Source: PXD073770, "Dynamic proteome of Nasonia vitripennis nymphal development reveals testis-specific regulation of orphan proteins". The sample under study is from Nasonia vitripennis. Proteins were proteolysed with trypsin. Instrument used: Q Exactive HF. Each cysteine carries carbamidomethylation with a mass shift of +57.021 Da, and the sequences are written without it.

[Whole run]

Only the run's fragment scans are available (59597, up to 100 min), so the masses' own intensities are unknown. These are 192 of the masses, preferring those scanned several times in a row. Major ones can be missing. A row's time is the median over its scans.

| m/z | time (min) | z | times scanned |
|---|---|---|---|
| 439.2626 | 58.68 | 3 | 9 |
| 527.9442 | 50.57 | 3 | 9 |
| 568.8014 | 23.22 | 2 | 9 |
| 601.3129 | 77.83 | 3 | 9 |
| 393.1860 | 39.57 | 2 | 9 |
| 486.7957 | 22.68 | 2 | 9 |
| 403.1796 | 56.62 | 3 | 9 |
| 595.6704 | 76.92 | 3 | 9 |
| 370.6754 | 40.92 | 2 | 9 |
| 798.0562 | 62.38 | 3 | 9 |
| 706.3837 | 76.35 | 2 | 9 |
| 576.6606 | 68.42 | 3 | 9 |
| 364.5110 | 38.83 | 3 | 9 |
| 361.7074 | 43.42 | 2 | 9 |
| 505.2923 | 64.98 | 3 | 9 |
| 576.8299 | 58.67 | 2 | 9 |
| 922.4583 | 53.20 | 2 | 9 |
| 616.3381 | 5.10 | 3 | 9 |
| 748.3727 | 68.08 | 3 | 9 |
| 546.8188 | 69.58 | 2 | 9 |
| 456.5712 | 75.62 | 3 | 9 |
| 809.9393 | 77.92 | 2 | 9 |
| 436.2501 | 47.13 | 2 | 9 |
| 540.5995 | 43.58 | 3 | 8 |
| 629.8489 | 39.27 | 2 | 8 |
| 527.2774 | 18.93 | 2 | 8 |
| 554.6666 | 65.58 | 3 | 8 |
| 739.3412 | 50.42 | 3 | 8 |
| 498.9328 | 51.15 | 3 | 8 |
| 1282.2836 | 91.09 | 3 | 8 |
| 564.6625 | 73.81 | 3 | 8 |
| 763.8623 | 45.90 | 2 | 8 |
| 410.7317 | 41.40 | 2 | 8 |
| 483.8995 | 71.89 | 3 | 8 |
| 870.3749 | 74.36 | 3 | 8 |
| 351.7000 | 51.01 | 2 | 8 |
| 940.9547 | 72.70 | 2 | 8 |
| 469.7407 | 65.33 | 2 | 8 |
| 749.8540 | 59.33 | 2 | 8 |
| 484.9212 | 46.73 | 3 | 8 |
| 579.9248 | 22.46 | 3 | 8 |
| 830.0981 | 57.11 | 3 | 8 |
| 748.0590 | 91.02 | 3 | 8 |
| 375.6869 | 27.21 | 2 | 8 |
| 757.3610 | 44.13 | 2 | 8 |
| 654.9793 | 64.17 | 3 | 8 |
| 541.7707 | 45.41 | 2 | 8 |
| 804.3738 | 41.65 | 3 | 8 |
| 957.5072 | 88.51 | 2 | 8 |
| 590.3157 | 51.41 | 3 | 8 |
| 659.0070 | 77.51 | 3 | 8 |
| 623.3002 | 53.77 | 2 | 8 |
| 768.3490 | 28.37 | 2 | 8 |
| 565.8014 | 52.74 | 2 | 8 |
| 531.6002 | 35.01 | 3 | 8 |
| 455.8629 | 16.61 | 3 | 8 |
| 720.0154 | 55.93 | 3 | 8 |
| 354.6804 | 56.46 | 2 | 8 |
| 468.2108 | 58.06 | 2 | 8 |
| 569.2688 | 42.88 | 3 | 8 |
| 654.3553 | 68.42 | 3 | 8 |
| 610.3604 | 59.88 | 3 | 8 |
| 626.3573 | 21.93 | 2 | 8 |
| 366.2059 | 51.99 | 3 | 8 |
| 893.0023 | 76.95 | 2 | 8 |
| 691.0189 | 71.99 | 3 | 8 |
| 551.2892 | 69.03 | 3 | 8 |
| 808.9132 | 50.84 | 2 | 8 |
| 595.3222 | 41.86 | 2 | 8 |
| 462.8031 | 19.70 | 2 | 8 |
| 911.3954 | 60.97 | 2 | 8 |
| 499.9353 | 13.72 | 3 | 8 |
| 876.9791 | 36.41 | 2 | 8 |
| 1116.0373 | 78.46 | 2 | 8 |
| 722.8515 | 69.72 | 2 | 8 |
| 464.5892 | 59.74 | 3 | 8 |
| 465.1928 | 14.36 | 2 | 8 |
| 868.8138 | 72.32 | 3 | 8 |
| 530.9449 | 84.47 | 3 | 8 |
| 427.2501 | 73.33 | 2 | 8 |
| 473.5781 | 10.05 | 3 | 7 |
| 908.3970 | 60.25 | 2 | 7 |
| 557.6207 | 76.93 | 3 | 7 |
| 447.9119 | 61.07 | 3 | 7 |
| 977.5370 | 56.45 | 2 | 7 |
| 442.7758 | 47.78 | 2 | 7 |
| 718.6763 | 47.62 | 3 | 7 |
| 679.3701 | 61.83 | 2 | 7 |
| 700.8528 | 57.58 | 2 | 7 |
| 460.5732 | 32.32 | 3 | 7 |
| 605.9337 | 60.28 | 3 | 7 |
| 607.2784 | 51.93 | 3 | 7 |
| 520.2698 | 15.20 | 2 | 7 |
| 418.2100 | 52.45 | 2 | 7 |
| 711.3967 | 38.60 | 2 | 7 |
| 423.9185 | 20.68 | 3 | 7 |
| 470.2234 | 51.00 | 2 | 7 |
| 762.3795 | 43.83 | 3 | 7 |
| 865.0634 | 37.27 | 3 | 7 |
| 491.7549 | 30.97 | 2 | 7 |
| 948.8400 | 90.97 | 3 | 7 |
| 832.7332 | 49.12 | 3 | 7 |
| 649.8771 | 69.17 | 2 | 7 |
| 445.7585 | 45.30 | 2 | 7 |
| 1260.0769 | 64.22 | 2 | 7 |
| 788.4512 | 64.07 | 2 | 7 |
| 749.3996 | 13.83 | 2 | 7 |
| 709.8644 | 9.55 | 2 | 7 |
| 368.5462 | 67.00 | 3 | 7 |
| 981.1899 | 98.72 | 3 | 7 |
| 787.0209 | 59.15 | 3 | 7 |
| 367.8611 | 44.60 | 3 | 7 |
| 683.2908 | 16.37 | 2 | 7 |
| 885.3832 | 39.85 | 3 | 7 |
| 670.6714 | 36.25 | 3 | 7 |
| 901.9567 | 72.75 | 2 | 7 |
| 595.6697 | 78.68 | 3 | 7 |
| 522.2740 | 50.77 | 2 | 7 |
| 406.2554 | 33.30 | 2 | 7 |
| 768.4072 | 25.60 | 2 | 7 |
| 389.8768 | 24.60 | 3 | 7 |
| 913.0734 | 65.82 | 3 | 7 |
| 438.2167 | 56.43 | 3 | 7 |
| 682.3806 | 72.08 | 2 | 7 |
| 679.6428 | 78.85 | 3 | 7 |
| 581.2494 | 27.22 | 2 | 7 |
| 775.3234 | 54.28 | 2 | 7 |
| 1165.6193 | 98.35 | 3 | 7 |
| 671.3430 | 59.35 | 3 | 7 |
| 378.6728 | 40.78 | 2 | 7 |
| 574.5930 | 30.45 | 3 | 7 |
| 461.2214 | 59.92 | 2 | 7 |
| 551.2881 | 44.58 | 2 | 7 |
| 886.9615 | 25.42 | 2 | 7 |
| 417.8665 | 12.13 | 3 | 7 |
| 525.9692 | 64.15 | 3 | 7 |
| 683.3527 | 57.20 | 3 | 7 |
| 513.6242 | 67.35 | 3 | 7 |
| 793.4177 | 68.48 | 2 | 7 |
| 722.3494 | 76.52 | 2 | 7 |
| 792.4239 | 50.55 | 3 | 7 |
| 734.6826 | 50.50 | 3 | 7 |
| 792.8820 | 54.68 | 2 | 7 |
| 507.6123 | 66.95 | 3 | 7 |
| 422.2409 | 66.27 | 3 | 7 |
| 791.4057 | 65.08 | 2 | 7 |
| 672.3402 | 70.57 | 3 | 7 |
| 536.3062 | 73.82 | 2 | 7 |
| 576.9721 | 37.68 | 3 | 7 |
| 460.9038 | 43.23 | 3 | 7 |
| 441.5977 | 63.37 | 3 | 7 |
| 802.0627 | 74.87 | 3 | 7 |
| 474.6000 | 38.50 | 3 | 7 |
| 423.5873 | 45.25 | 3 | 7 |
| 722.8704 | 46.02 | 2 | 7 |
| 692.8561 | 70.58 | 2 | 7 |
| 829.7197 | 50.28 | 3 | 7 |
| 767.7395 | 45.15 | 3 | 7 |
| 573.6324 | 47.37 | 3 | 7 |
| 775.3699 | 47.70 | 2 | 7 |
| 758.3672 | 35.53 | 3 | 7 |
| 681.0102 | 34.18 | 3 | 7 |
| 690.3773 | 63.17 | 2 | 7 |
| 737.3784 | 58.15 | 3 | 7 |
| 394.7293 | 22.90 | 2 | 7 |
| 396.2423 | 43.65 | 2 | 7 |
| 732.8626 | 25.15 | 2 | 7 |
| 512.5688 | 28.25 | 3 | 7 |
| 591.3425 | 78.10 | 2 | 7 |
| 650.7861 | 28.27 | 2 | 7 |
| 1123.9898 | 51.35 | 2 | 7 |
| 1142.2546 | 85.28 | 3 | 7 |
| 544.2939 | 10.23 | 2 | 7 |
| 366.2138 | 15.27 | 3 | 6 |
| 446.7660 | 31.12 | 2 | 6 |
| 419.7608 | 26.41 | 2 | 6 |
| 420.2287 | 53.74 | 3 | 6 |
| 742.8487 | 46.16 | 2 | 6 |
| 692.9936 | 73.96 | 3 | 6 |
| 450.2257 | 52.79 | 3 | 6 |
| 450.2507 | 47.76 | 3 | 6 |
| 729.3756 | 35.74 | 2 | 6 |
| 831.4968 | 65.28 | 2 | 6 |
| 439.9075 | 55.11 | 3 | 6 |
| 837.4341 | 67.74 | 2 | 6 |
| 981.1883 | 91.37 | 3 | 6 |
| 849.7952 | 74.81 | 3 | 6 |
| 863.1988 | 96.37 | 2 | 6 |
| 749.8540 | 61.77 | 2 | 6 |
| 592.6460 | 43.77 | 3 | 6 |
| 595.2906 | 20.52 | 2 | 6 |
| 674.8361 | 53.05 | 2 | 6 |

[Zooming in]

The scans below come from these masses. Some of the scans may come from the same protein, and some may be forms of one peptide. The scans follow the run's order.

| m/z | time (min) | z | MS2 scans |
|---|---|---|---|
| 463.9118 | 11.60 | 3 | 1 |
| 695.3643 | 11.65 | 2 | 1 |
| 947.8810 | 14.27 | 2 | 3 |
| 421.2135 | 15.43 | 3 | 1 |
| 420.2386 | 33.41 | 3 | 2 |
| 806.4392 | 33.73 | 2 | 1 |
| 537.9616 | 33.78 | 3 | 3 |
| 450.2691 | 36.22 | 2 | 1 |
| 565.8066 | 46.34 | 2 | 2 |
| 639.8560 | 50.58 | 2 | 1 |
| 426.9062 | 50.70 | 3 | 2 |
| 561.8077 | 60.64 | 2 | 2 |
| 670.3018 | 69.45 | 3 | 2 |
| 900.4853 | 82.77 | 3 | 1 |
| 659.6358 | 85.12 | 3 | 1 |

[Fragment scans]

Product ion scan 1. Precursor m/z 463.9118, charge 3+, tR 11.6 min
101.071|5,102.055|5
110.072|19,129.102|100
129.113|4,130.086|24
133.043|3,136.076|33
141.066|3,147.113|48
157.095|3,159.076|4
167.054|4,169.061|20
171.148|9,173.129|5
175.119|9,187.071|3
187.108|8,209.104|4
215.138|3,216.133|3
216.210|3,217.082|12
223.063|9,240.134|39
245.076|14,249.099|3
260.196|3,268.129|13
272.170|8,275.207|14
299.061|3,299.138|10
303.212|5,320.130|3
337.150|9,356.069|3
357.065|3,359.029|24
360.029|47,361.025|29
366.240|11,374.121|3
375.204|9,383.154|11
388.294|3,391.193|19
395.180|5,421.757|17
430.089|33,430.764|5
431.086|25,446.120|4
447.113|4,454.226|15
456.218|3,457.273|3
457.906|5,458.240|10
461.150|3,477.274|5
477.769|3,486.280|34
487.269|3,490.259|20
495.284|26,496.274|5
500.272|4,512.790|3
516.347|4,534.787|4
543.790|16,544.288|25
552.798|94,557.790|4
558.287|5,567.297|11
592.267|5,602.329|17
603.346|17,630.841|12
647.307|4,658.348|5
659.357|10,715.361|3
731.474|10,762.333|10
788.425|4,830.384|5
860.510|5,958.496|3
Leading candidate: EGVDEESKQIKK
ID confidence: 0.99
What each peak is:
- 101.071: imm Q
- 102.055: a1
- 129.102: y1-H2O
- 130.086: y1-NH3
- 147.113: y1
- 159.076: a2
- 169.061: b2-H2O
- 187.071: b2
- 268.129: b3-H2O
- 275.207: y2
- 366.240: y6(2+)
- 374.121: int DEE
- 383.154: b4-H2O
- 388.294: y3
- 421.757: y7-H2O(2+)
- 430.764: y7(2+)
- 457.273: int SKQI
- 457.906: p-H2O(3+)
- 458.240: p-NH3(3+)
- 461.150: int DEES
- 486.280: y8-H2O(2+)
- 495.284: y8(2+)
- 516.347: y4
- 543.790: y9-H2O(2+)
- 544.288: y9-NH3(2+)
- 552.798: y9(2+)
- 602.329: y10(2+)
- 630.841: y11(2+)
- 731.474: y6
- 860.510: y7

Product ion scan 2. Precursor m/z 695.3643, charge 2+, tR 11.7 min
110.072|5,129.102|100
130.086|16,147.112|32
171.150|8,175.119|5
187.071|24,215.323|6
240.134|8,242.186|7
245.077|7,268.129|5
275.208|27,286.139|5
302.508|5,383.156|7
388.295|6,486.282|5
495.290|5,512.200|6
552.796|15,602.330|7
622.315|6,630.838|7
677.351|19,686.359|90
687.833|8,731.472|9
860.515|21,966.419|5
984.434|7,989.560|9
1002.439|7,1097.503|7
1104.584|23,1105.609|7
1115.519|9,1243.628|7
Same neutral mass as scan 1, at another charge and at about the same time. Shared peaks include scan 1's y2, y3, y6, y7, y8(2+), y9(2+), y10(2+) and y11(2+).
Leading candidate: EGVDEESKQIKK
ID confidence: 0.99
What each peak is:
- 129.102: y1-H2O
- 130.086: y1-NH3
- 147.112: y1
- 187.071: b2
- 242.186: int IK
- 245.077: int DE
- 268.129: b3-H2O
- 275.208: y2
- 286.139: b3
- 383.156: b4-H2O
- 388.295: y3
- 486.282: y8-H2O(2+)
- 495.290: y8(2+)
- 512.200: b5-H2O
- 552.796: y9(2+)
- 602.330: y10(2+)
- 622.315: b11(2+)
- 630.838: y11(2+)
- 686.359: p-H2O(2+)
- 731.472: y6
- 860.515: y7
- 984.434: b9-H2O
- 989.560: y8
- 1002.439: b9
- 1097.503: b10-H2O
- 1104.584: y9
- 1115.519: b10
- 1243.628: b11

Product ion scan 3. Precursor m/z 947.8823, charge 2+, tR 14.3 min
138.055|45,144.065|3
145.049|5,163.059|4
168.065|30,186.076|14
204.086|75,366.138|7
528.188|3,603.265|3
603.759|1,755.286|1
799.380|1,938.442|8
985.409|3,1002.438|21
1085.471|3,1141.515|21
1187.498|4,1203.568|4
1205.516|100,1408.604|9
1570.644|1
Leading candidate: FRENPDQDDDEEEEK
ID confidence: 0.45
Other contenders: another sequence or form, 0.55
What each peak is:
- 985.409: b8-NH3
- 1002.438: b8

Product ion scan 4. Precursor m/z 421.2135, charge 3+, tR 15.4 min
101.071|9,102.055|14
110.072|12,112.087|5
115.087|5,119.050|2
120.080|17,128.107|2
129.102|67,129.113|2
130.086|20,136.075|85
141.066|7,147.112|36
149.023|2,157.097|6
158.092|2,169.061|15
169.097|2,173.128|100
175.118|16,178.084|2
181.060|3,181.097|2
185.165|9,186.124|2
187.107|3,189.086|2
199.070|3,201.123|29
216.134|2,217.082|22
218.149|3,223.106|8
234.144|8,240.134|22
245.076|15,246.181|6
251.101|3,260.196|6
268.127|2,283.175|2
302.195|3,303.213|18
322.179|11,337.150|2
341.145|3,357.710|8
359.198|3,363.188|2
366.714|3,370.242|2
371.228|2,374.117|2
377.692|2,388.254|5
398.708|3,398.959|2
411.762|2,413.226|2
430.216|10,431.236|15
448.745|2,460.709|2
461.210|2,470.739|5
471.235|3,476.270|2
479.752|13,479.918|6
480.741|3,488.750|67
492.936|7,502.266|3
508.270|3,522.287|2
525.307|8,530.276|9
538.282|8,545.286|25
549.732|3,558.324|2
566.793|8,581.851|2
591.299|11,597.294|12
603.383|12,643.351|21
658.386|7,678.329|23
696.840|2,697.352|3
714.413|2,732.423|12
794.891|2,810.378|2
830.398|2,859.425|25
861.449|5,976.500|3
Relative to scan 1, the neutral mass is about 128.09 Da lighter. The peaks in common include that scan's y1. Moved by the same mass, divided by the ion's charge: that scan's y3 to 260.196 (y2 here), y4 to 388.254 (y3 here), y6 to 603.383 (y5 here), y6(2+) to 302.195 (y5(2+) here), y7 to 732.423 (y6 here).
Leading candidate: EGVDEESKQIK
ID confidence: 0.99
What each peak is:
- 101.071: imm Q
- 102.055: a1
- 129.102: y1-H2O
- 130.086: y1-NH3
- 147.112: y1
- 169.061: b2-H2O
- 260.196: y2
- 268.127: b3-H2O
- 302.195: y5(2+)
- 357.710: y6-H2O(2+)
- 366.714: y6(2+)
- 370.242: y3-H2O
- 371.228: y3-NH3
- 374.117: int DEE
- 388.254: y3
- 431.236: y7(2+)
- 488.750: y8(2+)
- 538.282: y9(2+)
- 566.793: y10(2+)
- 603.383: y5
- 714.413: y6-H2O
- 732.423: y6
- 976.500: y8

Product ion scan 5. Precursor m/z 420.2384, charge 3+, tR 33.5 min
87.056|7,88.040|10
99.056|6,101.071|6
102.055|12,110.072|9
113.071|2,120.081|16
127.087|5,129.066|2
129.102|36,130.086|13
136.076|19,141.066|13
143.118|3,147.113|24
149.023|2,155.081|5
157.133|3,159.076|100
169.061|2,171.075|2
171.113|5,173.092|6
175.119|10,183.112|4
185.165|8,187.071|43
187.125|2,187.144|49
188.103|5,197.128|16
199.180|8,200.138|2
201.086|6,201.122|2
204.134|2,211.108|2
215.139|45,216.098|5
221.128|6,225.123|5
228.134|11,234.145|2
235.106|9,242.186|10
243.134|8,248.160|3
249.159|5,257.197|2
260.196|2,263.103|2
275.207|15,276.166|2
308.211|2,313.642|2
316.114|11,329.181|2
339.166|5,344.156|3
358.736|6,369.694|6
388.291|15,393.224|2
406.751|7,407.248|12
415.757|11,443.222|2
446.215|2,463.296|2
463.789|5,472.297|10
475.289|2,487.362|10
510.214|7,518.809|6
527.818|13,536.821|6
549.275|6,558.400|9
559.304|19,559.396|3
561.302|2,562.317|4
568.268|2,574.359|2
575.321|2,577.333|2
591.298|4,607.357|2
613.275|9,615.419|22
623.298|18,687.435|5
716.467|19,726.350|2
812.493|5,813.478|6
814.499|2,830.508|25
Leading candidate: DAEINTGAVLKK
ID confidence: 0.99
What each peak is:
- 87.056: imm N
- 88.040: a1
- 101.071: int GA-CO
- 102.055: imm E
- 129.066: int GA
- 129.102: y1-H2O
- 130.086: y1-NH3
- 143.118: int AV-CO
- 147.113: y1
- 159.076: a2
- 169.061: b2-H2O
- 171.113: int AV
- 173.092: int AE-CO
- 187.071: b2
- 188.103: int NT-CO
- 200.138: int IN-CO
- 201.086: int AE
- 215.139: int EI-CO
- 216.098: int NT
- 225.123: int EI-H2O
- 228.134: int IN
- 242.186: int LK
- 243.134: int EI
- 257.197: y2-H2O
- 275.207: y2
- 308.211: y6(2+)
- 316.114: b3
- 329.181: int INT
- 344.156: int NTGA
- 358.736: y7(2+)
- 388.291: y3
- 406.751: y8-H2O(2+)
- 407.248: y8-NH3(2+)
- 415.757: y8(2+)
- 463.296: y9-H2O(2+)
- 463.789: y9-NH3(2+)
- 472.297: y9(2+)
- 487.362: y4
- 527.818: y10-H2O(2+)
- 536.821: y10(2+)
- 558.400: y5
- 615.419: y6
- 716.467: y7
- 812.493: y8-H2O
- 813.478: y8-NH3
- 830.508: y8

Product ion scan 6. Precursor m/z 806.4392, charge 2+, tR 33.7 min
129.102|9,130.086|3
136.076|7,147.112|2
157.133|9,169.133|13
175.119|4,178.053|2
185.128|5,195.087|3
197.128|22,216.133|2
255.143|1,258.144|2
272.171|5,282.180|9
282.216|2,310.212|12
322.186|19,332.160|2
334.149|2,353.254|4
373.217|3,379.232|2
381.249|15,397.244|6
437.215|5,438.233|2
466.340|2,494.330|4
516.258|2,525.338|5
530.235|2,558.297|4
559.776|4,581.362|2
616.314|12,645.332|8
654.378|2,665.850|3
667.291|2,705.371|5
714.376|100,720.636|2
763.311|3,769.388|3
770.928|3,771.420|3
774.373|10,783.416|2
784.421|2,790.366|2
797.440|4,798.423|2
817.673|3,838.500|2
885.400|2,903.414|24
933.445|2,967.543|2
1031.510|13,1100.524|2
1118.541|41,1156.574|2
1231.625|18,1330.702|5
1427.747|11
Leading candidate: ALPVISKEESGQTPR
ID confidence: 0.99
What each peak is:
- 157.133: a2
- 169.133: int PV-CO
- 175.119: y1
- 185.128: b2
- 197.128: int PV
- 216.133: int SK
- 255.143: y2-NH3
- 258.144: int KE
- 272.171: y2
- 282.180: b3
- 310.212: int LPV
- 353.254: a4
- 373.217: y3
- 381.249: b4
- 397.244: int PVIS
- 466.340: a5
- 494.330: b5
- 516.258: y9(2+)
- 525.338: int PVISK
- 558.297: y5
- 559.776: y10(2+)
- 581.362: b6
- 616.314: y11(2+)
- 645.332: y6
- 654.378: int PVISKE
- 665.850: y12(2+)
- 705.371: y13-H2O(2+)
- 714.376: y13(2+)
- 774.373: y7
- 838.500: b8
- 885.400: y8-H2O
- 903.414: y8
- 967.543: b9
- 1031.510: y9
- 1100.524: y10-H2O
- 1118.541: y10
- 1231.625: y11
- 1330.702: y12
- 1427.747: y13

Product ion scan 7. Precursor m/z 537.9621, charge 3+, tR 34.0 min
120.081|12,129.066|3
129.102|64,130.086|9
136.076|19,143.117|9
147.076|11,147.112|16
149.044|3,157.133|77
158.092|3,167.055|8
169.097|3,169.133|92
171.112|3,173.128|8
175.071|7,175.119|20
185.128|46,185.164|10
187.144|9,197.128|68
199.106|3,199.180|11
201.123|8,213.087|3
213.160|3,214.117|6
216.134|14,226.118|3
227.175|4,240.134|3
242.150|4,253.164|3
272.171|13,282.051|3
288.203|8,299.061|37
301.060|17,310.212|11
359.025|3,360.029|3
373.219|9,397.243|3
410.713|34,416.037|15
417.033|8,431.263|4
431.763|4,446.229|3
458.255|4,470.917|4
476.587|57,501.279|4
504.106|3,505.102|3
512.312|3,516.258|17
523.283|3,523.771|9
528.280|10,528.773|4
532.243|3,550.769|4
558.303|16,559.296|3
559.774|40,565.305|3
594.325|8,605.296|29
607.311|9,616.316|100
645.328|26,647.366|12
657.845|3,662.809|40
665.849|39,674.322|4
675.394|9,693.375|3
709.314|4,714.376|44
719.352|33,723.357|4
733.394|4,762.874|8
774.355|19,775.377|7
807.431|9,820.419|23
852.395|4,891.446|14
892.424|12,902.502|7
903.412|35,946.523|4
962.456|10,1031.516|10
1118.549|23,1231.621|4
The same neutral mass as scan 6, at another charge and at about the same time. The peaks in common include scan 6's y9, y9(2+), y10, y10(2+), y11, y11(2+), y12(2+) and y13(2+).
Leading candidate: ALPVISKEESGQTPR
ID confidence: 0.99
What each peak is:
- 157.133: a2
- 158.092: y1-NH3
- 175.119: y1
- 185.128: b2
- 272.171: y2
- 310.212: int LPV
- 373.219: y3
- 397.243: int PVIS
- 476.587: y13(3+)
- 501.279: y4
- 516.258: y9(2+)
- 550.769: y10-H2O(2+)
- 558.303: y5
- 559.774: y10(2+)
- 607.311: y11-H2O(2+)
- 616.316: y11(2+)
- 645.328: y6
- 665.849: y12(2+)
- 714.376: y13(2+)
- 903.412: y8
- 1031.516: y9
- 1118.549: y10
- 1231.621: y11

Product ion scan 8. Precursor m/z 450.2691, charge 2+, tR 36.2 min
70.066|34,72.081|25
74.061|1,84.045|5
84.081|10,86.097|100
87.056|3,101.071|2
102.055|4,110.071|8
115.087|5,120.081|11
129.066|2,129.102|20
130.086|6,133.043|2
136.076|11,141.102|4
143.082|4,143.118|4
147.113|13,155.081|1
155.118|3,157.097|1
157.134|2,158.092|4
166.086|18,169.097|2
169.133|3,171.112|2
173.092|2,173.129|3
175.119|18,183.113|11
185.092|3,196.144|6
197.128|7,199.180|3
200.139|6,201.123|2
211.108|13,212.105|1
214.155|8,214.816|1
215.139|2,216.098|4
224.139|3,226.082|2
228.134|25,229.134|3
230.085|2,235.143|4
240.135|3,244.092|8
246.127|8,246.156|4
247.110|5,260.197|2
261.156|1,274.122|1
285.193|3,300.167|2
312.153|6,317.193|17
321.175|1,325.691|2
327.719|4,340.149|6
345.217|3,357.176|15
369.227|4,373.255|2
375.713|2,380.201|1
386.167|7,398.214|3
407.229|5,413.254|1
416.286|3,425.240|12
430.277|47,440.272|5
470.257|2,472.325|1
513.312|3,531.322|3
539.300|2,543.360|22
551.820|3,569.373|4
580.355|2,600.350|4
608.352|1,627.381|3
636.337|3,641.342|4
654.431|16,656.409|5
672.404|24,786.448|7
Leading candidate: LNEIIAAR
ID confidence: 0.99
What each peak is:
- 84.045: imm E-H2O
- 86.097: imm L/I
- 87.056: imm N
- 102.055: imm E
- 115.087: int AA-CO
- 143.082: int AA
- 158.092: y1-NH3
- 175.119: y1
- 200.139: a2
- 211.108: b2-NH3
- 216.098: int NE-CO
- 226.082: int NE-H2O
- 228.134: b2
- 244.092: int NE
- 246.156: y2
- 300.167: y3-NH3
- 317.193: y3
- 340.149: b3-NH3
- 357.176: b3
- 413.254: y4-NH3
- 430.277: y4
- 470.257: b4
- 543.360: y5
- 672.404: y6
- 786.448: y7

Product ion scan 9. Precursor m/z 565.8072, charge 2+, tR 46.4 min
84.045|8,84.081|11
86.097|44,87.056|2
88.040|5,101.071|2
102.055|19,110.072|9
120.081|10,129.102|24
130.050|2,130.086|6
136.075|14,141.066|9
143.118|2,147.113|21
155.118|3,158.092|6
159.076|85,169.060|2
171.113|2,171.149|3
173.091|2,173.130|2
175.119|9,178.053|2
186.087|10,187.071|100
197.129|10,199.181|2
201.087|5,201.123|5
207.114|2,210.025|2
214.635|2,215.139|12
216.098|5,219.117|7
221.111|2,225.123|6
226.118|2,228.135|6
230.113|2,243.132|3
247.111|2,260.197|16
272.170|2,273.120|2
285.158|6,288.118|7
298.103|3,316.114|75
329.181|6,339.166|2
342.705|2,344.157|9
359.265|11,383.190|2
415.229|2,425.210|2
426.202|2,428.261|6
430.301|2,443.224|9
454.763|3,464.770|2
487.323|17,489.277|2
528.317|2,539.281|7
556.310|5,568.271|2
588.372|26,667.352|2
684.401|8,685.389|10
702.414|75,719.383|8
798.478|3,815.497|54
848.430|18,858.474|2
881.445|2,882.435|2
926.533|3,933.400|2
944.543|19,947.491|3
Relative to scan 5, this peptide measures about 128.09 Da lighter. Recurring here: that scan's b2, b3 and y1. Moved by the same mass: scan 5's y3 to 260.197 (y2 here), y4 to 359.265 (y3 here), y5 to 430.301 (y4 here), y6 to 487.323 (y5 here), y7 to 588.372 (y6 here).
Leading candidate: DAEINTGAVLK
ID confidence: 0.99
What each peak is:
- 84.045: imm E-H2O
- 84.081: imm K-NH3
- 86.097: imm L/I
- 87.056: imm N
- 88.040: a1
- 102.055: imm E
- 129.102: y1-H2O
- 130.086: y1-NH3
- 143.118: int AV-CO
- 147.113: y1
- 159.076: a2
- 169.060: b2-H2O
- 171.113: int AV
- 173.091: int AE-CO
- 187.071: b2
- 201.087: int AE
- 215.139: int EI-CO
- 216.098: int NT
- 225.123: int EI-H2O
- 228.135: int IN
- 230.113: int TGA
- 243.132: int EI
- 260.197: y2
- 273.120: int NTG
- 288.118: a3
- 298.103: b3-H2O
- 316.114: b3
- 329.181: int INT
- 342.705: y7-H2O(2+)
- 344.157: int NTGA
- 359.265: y3
- 430.301: y4
- 487.323: y5
- 588.372: y6
- 684.401: y7-H2O
- 685.389: y7-NH3
- 702.414: y7
- 798.478: y8-NH3
- 815.497: y8
- 926.533: y9-H2O
- 944.543: y9

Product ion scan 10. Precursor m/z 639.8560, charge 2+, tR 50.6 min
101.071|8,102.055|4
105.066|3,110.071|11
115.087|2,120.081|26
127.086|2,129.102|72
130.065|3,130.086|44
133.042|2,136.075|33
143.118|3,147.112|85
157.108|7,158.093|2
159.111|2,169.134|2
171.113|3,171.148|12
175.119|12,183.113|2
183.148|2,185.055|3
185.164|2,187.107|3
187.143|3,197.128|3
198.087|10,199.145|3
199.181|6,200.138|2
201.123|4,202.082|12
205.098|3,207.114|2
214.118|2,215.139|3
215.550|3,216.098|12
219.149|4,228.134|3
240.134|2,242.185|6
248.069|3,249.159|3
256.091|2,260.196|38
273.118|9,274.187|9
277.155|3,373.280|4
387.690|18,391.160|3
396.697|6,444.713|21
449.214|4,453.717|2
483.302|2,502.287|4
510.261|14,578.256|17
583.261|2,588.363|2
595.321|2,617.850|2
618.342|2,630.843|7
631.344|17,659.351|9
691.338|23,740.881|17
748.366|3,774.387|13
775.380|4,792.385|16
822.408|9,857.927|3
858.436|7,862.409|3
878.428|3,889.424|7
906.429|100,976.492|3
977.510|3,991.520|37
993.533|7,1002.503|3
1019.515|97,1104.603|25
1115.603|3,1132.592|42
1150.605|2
Leading candidate: RYEEITNLIK
ID confidence: 0.99
What each peak is:
- 102.055: imm E
- 129.102: y1-H2O
- 130.086: y1-NH3
- 136.075: imm Y
- 147.112: y1
- 187.143: int IT-CO
- 197.128: int IT-H2O
- 198.087: int TN-H2O
- 200.138: int NL-CO
- 215.139: int IT
- 216.098: int TN
- 228.134: int NL
- 242.185: y2-H2O
- 260.196: y2
- 373.280: y3
- 387.690: b6-H2O(2+)
- 396.697: b6(2+)
- 444.713: b7-H2O(2+)
- 449.214: b3
- 453.717: b7(2+)
- 510.261: b8(2+)
- 578.256: b4
- 630.843: p-H2O(2+)
- 631.344: p-NH3(2+)
- 691.338: b5
- 792.385: b6
- 906.429: b7
- 991.520: a8
- 1019.515: b8
- 1104.603: a9
- 1132.592: b9

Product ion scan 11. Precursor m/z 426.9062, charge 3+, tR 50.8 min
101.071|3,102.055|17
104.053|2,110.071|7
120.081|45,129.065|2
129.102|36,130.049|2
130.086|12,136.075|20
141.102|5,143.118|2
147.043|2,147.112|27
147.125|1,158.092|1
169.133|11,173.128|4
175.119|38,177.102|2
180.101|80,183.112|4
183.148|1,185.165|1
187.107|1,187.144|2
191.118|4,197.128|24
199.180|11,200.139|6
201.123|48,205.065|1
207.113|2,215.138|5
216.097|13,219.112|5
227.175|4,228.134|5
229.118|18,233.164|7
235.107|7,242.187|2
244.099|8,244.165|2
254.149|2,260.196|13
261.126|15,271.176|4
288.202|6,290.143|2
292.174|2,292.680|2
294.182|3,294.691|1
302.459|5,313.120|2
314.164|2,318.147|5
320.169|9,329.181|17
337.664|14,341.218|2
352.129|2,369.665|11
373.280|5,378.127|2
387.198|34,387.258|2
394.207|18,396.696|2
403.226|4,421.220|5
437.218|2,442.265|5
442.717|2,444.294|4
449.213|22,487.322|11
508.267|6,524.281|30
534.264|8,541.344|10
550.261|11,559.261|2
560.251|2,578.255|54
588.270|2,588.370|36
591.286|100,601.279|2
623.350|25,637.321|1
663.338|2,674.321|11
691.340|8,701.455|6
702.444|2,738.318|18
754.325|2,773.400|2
Same neutral mass as scan 10, at another charge and at about the same time. Recurring here: scan 10's b3, b4, b5, b6(2+), y1, y2 and y3.
Leading candidate: RYEEITNLIK
ID confidence: 0.99
What each peak is:
- 102.055: imm E
- 129.102: y1-H2O
- 130.086: y1-NH3
- 136.075: imm Y
- 147.112: y1
- 187.144: y3(2+)
- 242.187: y2-H2O
- 244.165: y4(2+)
- 260.196: y2
- 292.174: a2
- 294.691: y5(2+)
- 320.169: b2
- 329.181: int ITN
- 341.218: int NLI
- 373.280: y3
- 396.696: b6(2+)
- 421.220: a3
- 442.265: int ITNL
- 449.213: b3
- 487.322: y4
- 550.261: a4
- 578.255: b4
- 588.370: y5
- 691.340: b5
- 701.455: y6
Probably co-isolated: LM[+15.9949]GFPDR/2 at m/z 426.21, with y1 175.119, b2 261.126, y2 290.143, b3 318.147, y3 387.198, y4 534.264, y5 591.286, y6 738.318

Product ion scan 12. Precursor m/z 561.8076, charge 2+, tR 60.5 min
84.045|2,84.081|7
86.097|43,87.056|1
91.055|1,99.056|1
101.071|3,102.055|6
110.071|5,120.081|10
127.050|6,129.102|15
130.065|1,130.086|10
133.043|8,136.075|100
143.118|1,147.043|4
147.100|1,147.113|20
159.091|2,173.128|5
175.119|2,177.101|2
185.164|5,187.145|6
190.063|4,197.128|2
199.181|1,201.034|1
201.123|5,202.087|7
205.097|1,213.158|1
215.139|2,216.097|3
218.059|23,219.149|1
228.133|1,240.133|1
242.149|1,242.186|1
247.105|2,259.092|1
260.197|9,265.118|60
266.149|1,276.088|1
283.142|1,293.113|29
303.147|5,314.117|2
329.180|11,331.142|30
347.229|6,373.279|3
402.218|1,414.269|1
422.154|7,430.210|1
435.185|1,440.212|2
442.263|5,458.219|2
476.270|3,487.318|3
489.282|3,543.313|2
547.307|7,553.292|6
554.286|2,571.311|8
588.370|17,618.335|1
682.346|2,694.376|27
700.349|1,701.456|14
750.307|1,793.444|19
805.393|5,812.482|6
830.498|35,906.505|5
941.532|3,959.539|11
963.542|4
Relative to scan 11, this peptide measures about 156.10 Da lighter. Recurring here: that scan's y1, y2, y3, y4, y5 and y6. Moved by the same mass: scan 11's b3 to 293.113 (b2 here), b4 to 422.154 (b3 here).
Leading candidate: YEEITNLIK
ID confidence: 0.99
What each peak is:
- 84.045: imm E-H2O
- 84.081: imm K-NH3
- 86.097: imm L/I
- 87.056: imm N
- 102.055: imm E
- 129.102: y1-H2O
- 130.086: y1-NH3
- 136.075: imm Y
- 147.113: y1
- 187.145: int IT-CO
- 197.128: int IT-H2O
- 215.139: int IT
- 216.097: int TN
- 228.133: int NL
- 242.186: y2-H2O
- 259.092: int EE
- 260.197: y2
- 265.118: a2
- 293.113: b2
- 329.180: int ITN
- 373.279: y3
- 422.154: b3
- 442.263: int ITNL
- 487.318: y4
- 553.292: p-NH3(2+)
- 588.370: y5
- 701.456: y6
- 812.482: y7-H2O
- 830.498: y7
- 941.532: y8-H2O
- 959.539: y8
Probably co-isolated: CGLVFAESIK/2 at m/z 562.29, with b2 218.059, b3 331.142, y3 347.229, b4 430.210, y4 476.270, y5 547.307, y6 694.376, y7 793.444

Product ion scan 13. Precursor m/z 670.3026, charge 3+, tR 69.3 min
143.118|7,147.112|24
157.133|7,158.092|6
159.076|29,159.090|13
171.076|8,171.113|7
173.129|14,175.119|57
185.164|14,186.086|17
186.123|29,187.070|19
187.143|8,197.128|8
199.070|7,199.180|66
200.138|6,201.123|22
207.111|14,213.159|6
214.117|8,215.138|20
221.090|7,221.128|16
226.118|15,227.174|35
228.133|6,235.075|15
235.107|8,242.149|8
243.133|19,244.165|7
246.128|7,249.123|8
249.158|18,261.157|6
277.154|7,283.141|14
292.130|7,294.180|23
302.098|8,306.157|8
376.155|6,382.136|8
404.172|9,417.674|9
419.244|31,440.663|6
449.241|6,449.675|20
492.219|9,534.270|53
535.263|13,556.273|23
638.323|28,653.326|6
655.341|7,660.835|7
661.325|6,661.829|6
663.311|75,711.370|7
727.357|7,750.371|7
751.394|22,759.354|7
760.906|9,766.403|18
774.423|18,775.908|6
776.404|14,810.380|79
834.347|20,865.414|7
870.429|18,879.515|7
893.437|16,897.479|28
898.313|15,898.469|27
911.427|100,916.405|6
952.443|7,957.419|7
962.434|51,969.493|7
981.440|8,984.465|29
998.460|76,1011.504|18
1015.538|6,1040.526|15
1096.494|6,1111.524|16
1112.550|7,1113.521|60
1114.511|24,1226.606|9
Leading candidate: IKDM[+15.9949]SCM[+15.9949]LSTFEDLMR
ID confidence: 0.99
What each peak is:
- 158.092: y1-NH3
- 175.119: y1
- 306.157: y2
- 376.155: b6(2+)
- 419.244: y3
- 449.241: int LSTF
- 449.675: b7(2+)
- 534.270: y4
- 556.273: y9(2+)
- 663.311: y5
- 810.380: y6
- 834.347: b7-CH4SO
- 911.427: y7
- 981.440: y8-NH3
- 998.460: y8

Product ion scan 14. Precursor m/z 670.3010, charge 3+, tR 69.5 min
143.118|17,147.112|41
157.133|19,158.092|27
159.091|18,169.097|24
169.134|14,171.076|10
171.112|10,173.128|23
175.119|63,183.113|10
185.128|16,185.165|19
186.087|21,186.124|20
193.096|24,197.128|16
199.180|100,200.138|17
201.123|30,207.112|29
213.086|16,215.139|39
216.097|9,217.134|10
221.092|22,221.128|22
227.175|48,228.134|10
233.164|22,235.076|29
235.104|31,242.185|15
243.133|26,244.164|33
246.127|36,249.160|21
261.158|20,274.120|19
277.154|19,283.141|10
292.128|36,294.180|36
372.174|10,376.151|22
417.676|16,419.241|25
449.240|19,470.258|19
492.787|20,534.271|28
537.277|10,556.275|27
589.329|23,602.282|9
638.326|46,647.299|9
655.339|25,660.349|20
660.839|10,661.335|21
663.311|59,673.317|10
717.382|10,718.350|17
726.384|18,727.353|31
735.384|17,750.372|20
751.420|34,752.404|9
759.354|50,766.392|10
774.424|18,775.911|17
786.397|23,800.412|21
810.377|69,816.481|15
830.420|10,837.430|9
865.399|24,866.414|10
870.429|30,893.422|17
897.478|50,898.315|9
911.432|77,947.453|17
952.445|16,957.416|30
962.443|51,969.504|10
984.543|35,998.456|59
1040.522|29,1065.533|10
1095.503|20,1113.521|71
The same precursor as scan 13 and at about the same time. The peaks in common include that scan's y1, y3, y4, y5, y6, y7, y8 and y9(2+).
Leading candidate: IKDM[+15.9949]SCM[+15.9949]LSTFEDLMR
ID confidence: 0.99
What each peak is:
- 158.092: y1-NH3
- 175.119: y1
- 242.185: b2
- 419.241: y3
- 534.271: y4
- 556.275: y9(2+)
- 663.311: y5
- 810.377: y6
- 893.422: y7-H2O
- 911.432: y7
- 998.456: y8

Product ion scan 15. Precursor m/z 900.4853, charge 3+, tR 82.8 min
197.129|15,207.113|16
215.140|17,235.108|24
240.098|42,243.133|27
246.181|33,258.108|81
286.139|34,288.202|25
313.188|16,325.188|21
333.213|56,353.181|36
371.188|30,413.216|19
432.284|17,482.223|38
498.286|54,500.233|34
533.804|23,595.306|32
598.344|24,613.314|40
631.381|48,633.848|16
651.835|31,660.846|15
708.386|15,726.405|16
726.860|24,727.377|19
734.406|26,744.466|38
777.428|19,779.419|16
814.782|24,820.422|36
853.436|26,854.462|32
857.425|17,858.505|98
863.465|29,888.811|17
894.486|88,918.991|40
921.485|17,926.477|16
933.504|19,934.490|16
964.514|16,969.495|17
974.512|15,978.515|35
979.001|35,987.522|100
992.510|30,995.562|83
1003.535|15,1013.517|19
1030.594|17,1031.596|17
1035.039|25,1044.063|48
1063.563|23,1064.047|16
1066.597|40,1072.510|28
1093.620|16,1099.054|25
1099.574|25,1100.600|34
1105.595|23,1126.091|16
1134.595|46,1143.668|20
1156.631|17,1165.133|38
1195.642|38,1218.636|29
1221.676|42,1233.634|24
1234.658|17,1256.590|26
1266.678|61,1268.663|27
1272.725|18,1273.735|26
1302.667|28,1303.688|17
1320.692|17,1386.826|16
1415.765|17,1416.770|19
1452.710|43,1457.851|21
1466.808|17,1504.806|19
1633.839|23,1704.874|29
Leading candidate: EQIELLHELQSIAEAHNLGAAVSVK
ID confidence: 0.99
What each peak is:
- 215.140: int IE-CO
- 240.098: b2-H2O
- 243.133: int IE
- 246.181: y2
- 258.108: b2
- 313.188: int LGAA
- 333.213: y3
- 353.181: b3-H2O
- 371.188: b3
- 432.284: y4
- 482.223: b4-H2O
- 498.286: y10(2+)
- 500.233: b4
- 533.804: y11(2+)
- 595.306: b5-H2O
- 613.314: b5
- 631.381: y7
- 633.848: y13(2+)
- 651.835: b11-H2O(2+)
- 660.846: b11(2+)
- 708.386: b6-H2O
- 726.405: b6
- 744.466: y8
- 814.782: y23(3+)
- 854.462: y17(2+)
- 858.505: y9
- 863.465: b7
- 894.486: p-H2O(3+)
- 918.991: y18(2+)
- 921.485: b16(2+)
- 964.514: a8
- 969.495: b17-H2O(2+)
- 974.512: b8-H2O
- 978.515: y19-H2O(2+)
- 979.001: y19-NH3(2+)
- 987.522: y19(2+)
- 992.510: b8
- 995.562: y10
- 1035.039: b18(2+)
- 1044.063: y20(2+)
- 1063.563: b19(2+)
- 1066.597: y11
- 1099.054: b20(2+)
- 1100.600: y21(2+)
- 1105.595: b9
- 1126.091: b21-NH3(2+)
- 1134.595: b21(2+)
- 1156.631: y22-NH3(2+)
- 1165.133: y22(2+)
- 1195.642: y12
- 1218.636: b23-H2O(2+)
- 1221.676: y23(2+)
- 1233.634: b10
- 1266.678: y13
- 1268.663: b24-NH3(2+)
- 1302.667: b11-H2O
- 1320.692: b11
- 1415.765: b12-H2O
- 1416.770: b12-H2O iso1
- 1466.808: y15
- 1504.806: b13
- 1633.839: b14
- 1704.874: b15

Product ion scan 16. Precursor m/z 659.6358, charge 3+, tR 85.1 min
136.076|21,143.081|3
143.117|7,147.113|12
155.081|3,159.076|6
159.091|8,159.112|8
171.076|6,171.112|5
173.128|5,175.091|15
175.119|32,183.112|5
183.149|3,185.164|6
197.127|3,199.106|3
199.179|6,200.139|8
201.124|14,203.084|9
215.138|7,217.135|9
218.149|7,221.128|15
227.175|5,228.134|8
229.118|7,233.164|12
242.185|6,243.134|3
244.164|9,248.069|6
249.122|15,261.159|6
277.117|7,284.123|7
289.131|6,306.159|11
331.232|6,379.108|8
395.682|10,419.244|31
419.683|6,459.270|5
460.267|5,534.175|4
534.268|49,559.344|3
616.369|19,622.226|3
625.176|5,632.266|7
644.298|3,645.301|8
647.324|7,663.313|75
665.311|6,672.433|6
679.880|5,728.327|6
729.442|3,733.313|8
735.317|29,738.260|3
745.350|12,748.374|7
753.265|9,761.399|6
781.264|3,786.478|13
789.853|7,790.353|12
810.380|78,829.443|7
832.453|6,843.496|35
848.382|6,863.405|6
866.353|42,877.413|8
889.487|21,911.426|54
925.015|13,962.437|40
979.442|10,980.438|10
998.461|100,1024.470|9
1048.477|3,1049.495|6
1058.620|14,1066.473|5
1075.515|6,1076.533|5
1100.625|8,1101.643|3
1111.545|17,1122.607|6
Compared with scan 14, this peptide measures about 32.00 Da lighter. The peaks in common include that scan's b2, y1, y3, y4, y5, y6, y7 and y8.
Leading candidate: IKDMSCMLSTFEDLMR
ID confidence: 0.99
What each peak is:
- 173.128: int LS-CO
- 175.119: y1
- 183.112: int LS-H2O
- 201.124: int LS
- 221.128: int TF-CO
- 229.118: int DL
- 242.185: b2
- 248.069: int SC
- 249.122: int TF
- 277.117: int FE
- 289.131: y2-NH3
- 306.159: y2
- 379.108: int MSC
- 419.244: y3
- 534.268: y4
- 645.301: y5-H2O
- 663.313: y5
- 735.317: b6
- 810.380: y6
- 866.353: b7
- 911.426: y7
- 979.442: b8
- 980.438: b8 iso1
- 998.461: y8
- 1066.473: b9
- 1111.545: y9

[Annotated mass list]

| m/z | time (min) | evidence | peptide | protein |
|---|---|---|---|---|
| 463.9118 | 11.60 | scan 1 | EGVDEESKQIKK | Eukaryotic translation initiation factor 3 subunit C (A0A7M7QF20) |
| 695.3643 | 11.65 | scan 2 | EGVDEESKQIKK | Eukaryotic translation initiation factor 3 subunit C (A0A7M7QF20) |
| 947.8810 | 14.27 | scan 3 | FRENPDQDDDEEEEK (only a guess) | Eukaryotic translation initiation factor 3 subunit C (A0A7M7QF20), if the peptide is right |
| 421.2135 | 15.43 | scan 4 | EGVDEESKQIK | Eukaryotic translation initiation factor 3 subunit C (A0A7M7QF20) |
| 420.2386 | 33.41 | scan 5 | DAEINTGAVLKK | Eukaryotic translation initiation factor 3 subunit C (A0A7M7QF20) |
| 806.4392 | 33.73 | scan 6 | ALPVISKEESGQTPR | Eukaryotic translation initiation factor 3 subunit C (A0A7M7QF20) |
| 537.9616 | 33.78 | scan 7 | ALPVISKEESGQTPR | Eukaryotic translation initiation factor 3 subunit C (A0A7M7QF20) |
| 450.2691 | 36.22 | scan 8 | LNEIIAAR | Eukaryotic translation initiation factor 3 subunit C (A0A7M7QF20) |
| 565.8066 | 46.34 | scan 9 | DAEINTGAVLK | Eukaryotic translation initiation factor 3 subunit C (A0A7M7QF20) |
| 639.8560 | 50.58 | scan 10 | RYEEITNLIK | Eukaryotic translation initiation factor 3 subunit C (A0A7M7QF20) |
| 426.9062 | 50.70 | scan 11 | RYEEITNLIK | Eukaryotic translation initiation factor 3 subunit C (A0A7M7QF20) |
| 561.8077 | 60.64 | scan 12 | YEEITNLIK | Eukaryotic translation initiation factor 3 subunit C (A0A7M7QF20) |
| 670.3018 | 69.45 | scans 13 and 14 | IKDM[+15.9949]SCM[+15.9949]LSTFEDLMR | Eukaryotic translation initiation factor 3 subunit C (A0A7M7QF20) |
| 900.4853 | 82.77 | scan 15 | EQIELLHELQSIAEAHNLGAAVSVK | Eukaryotic translation initiation factor 3 subunit C (A0A7M7QF20) |
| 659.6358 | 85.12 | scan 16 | IKDMSCMLSTFEDLMR | Eukaryotic translation initiation factor 3 subunit C (A0A7M7QF20) |

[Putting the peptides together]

- Scans 1, 2, 4, 5, 6, 7, 8, 9, 10, 11, 12, 13, 14, 15 and 16: 10 peptides of Eukaryotic translation initiation factor 3 subunit C (A0A7M7QF20). These scans cover residues 50-59, 67-82, 87-101, 243-254, 298-317 and 326-350 of its 886 residues. Scan 3 may belong here too.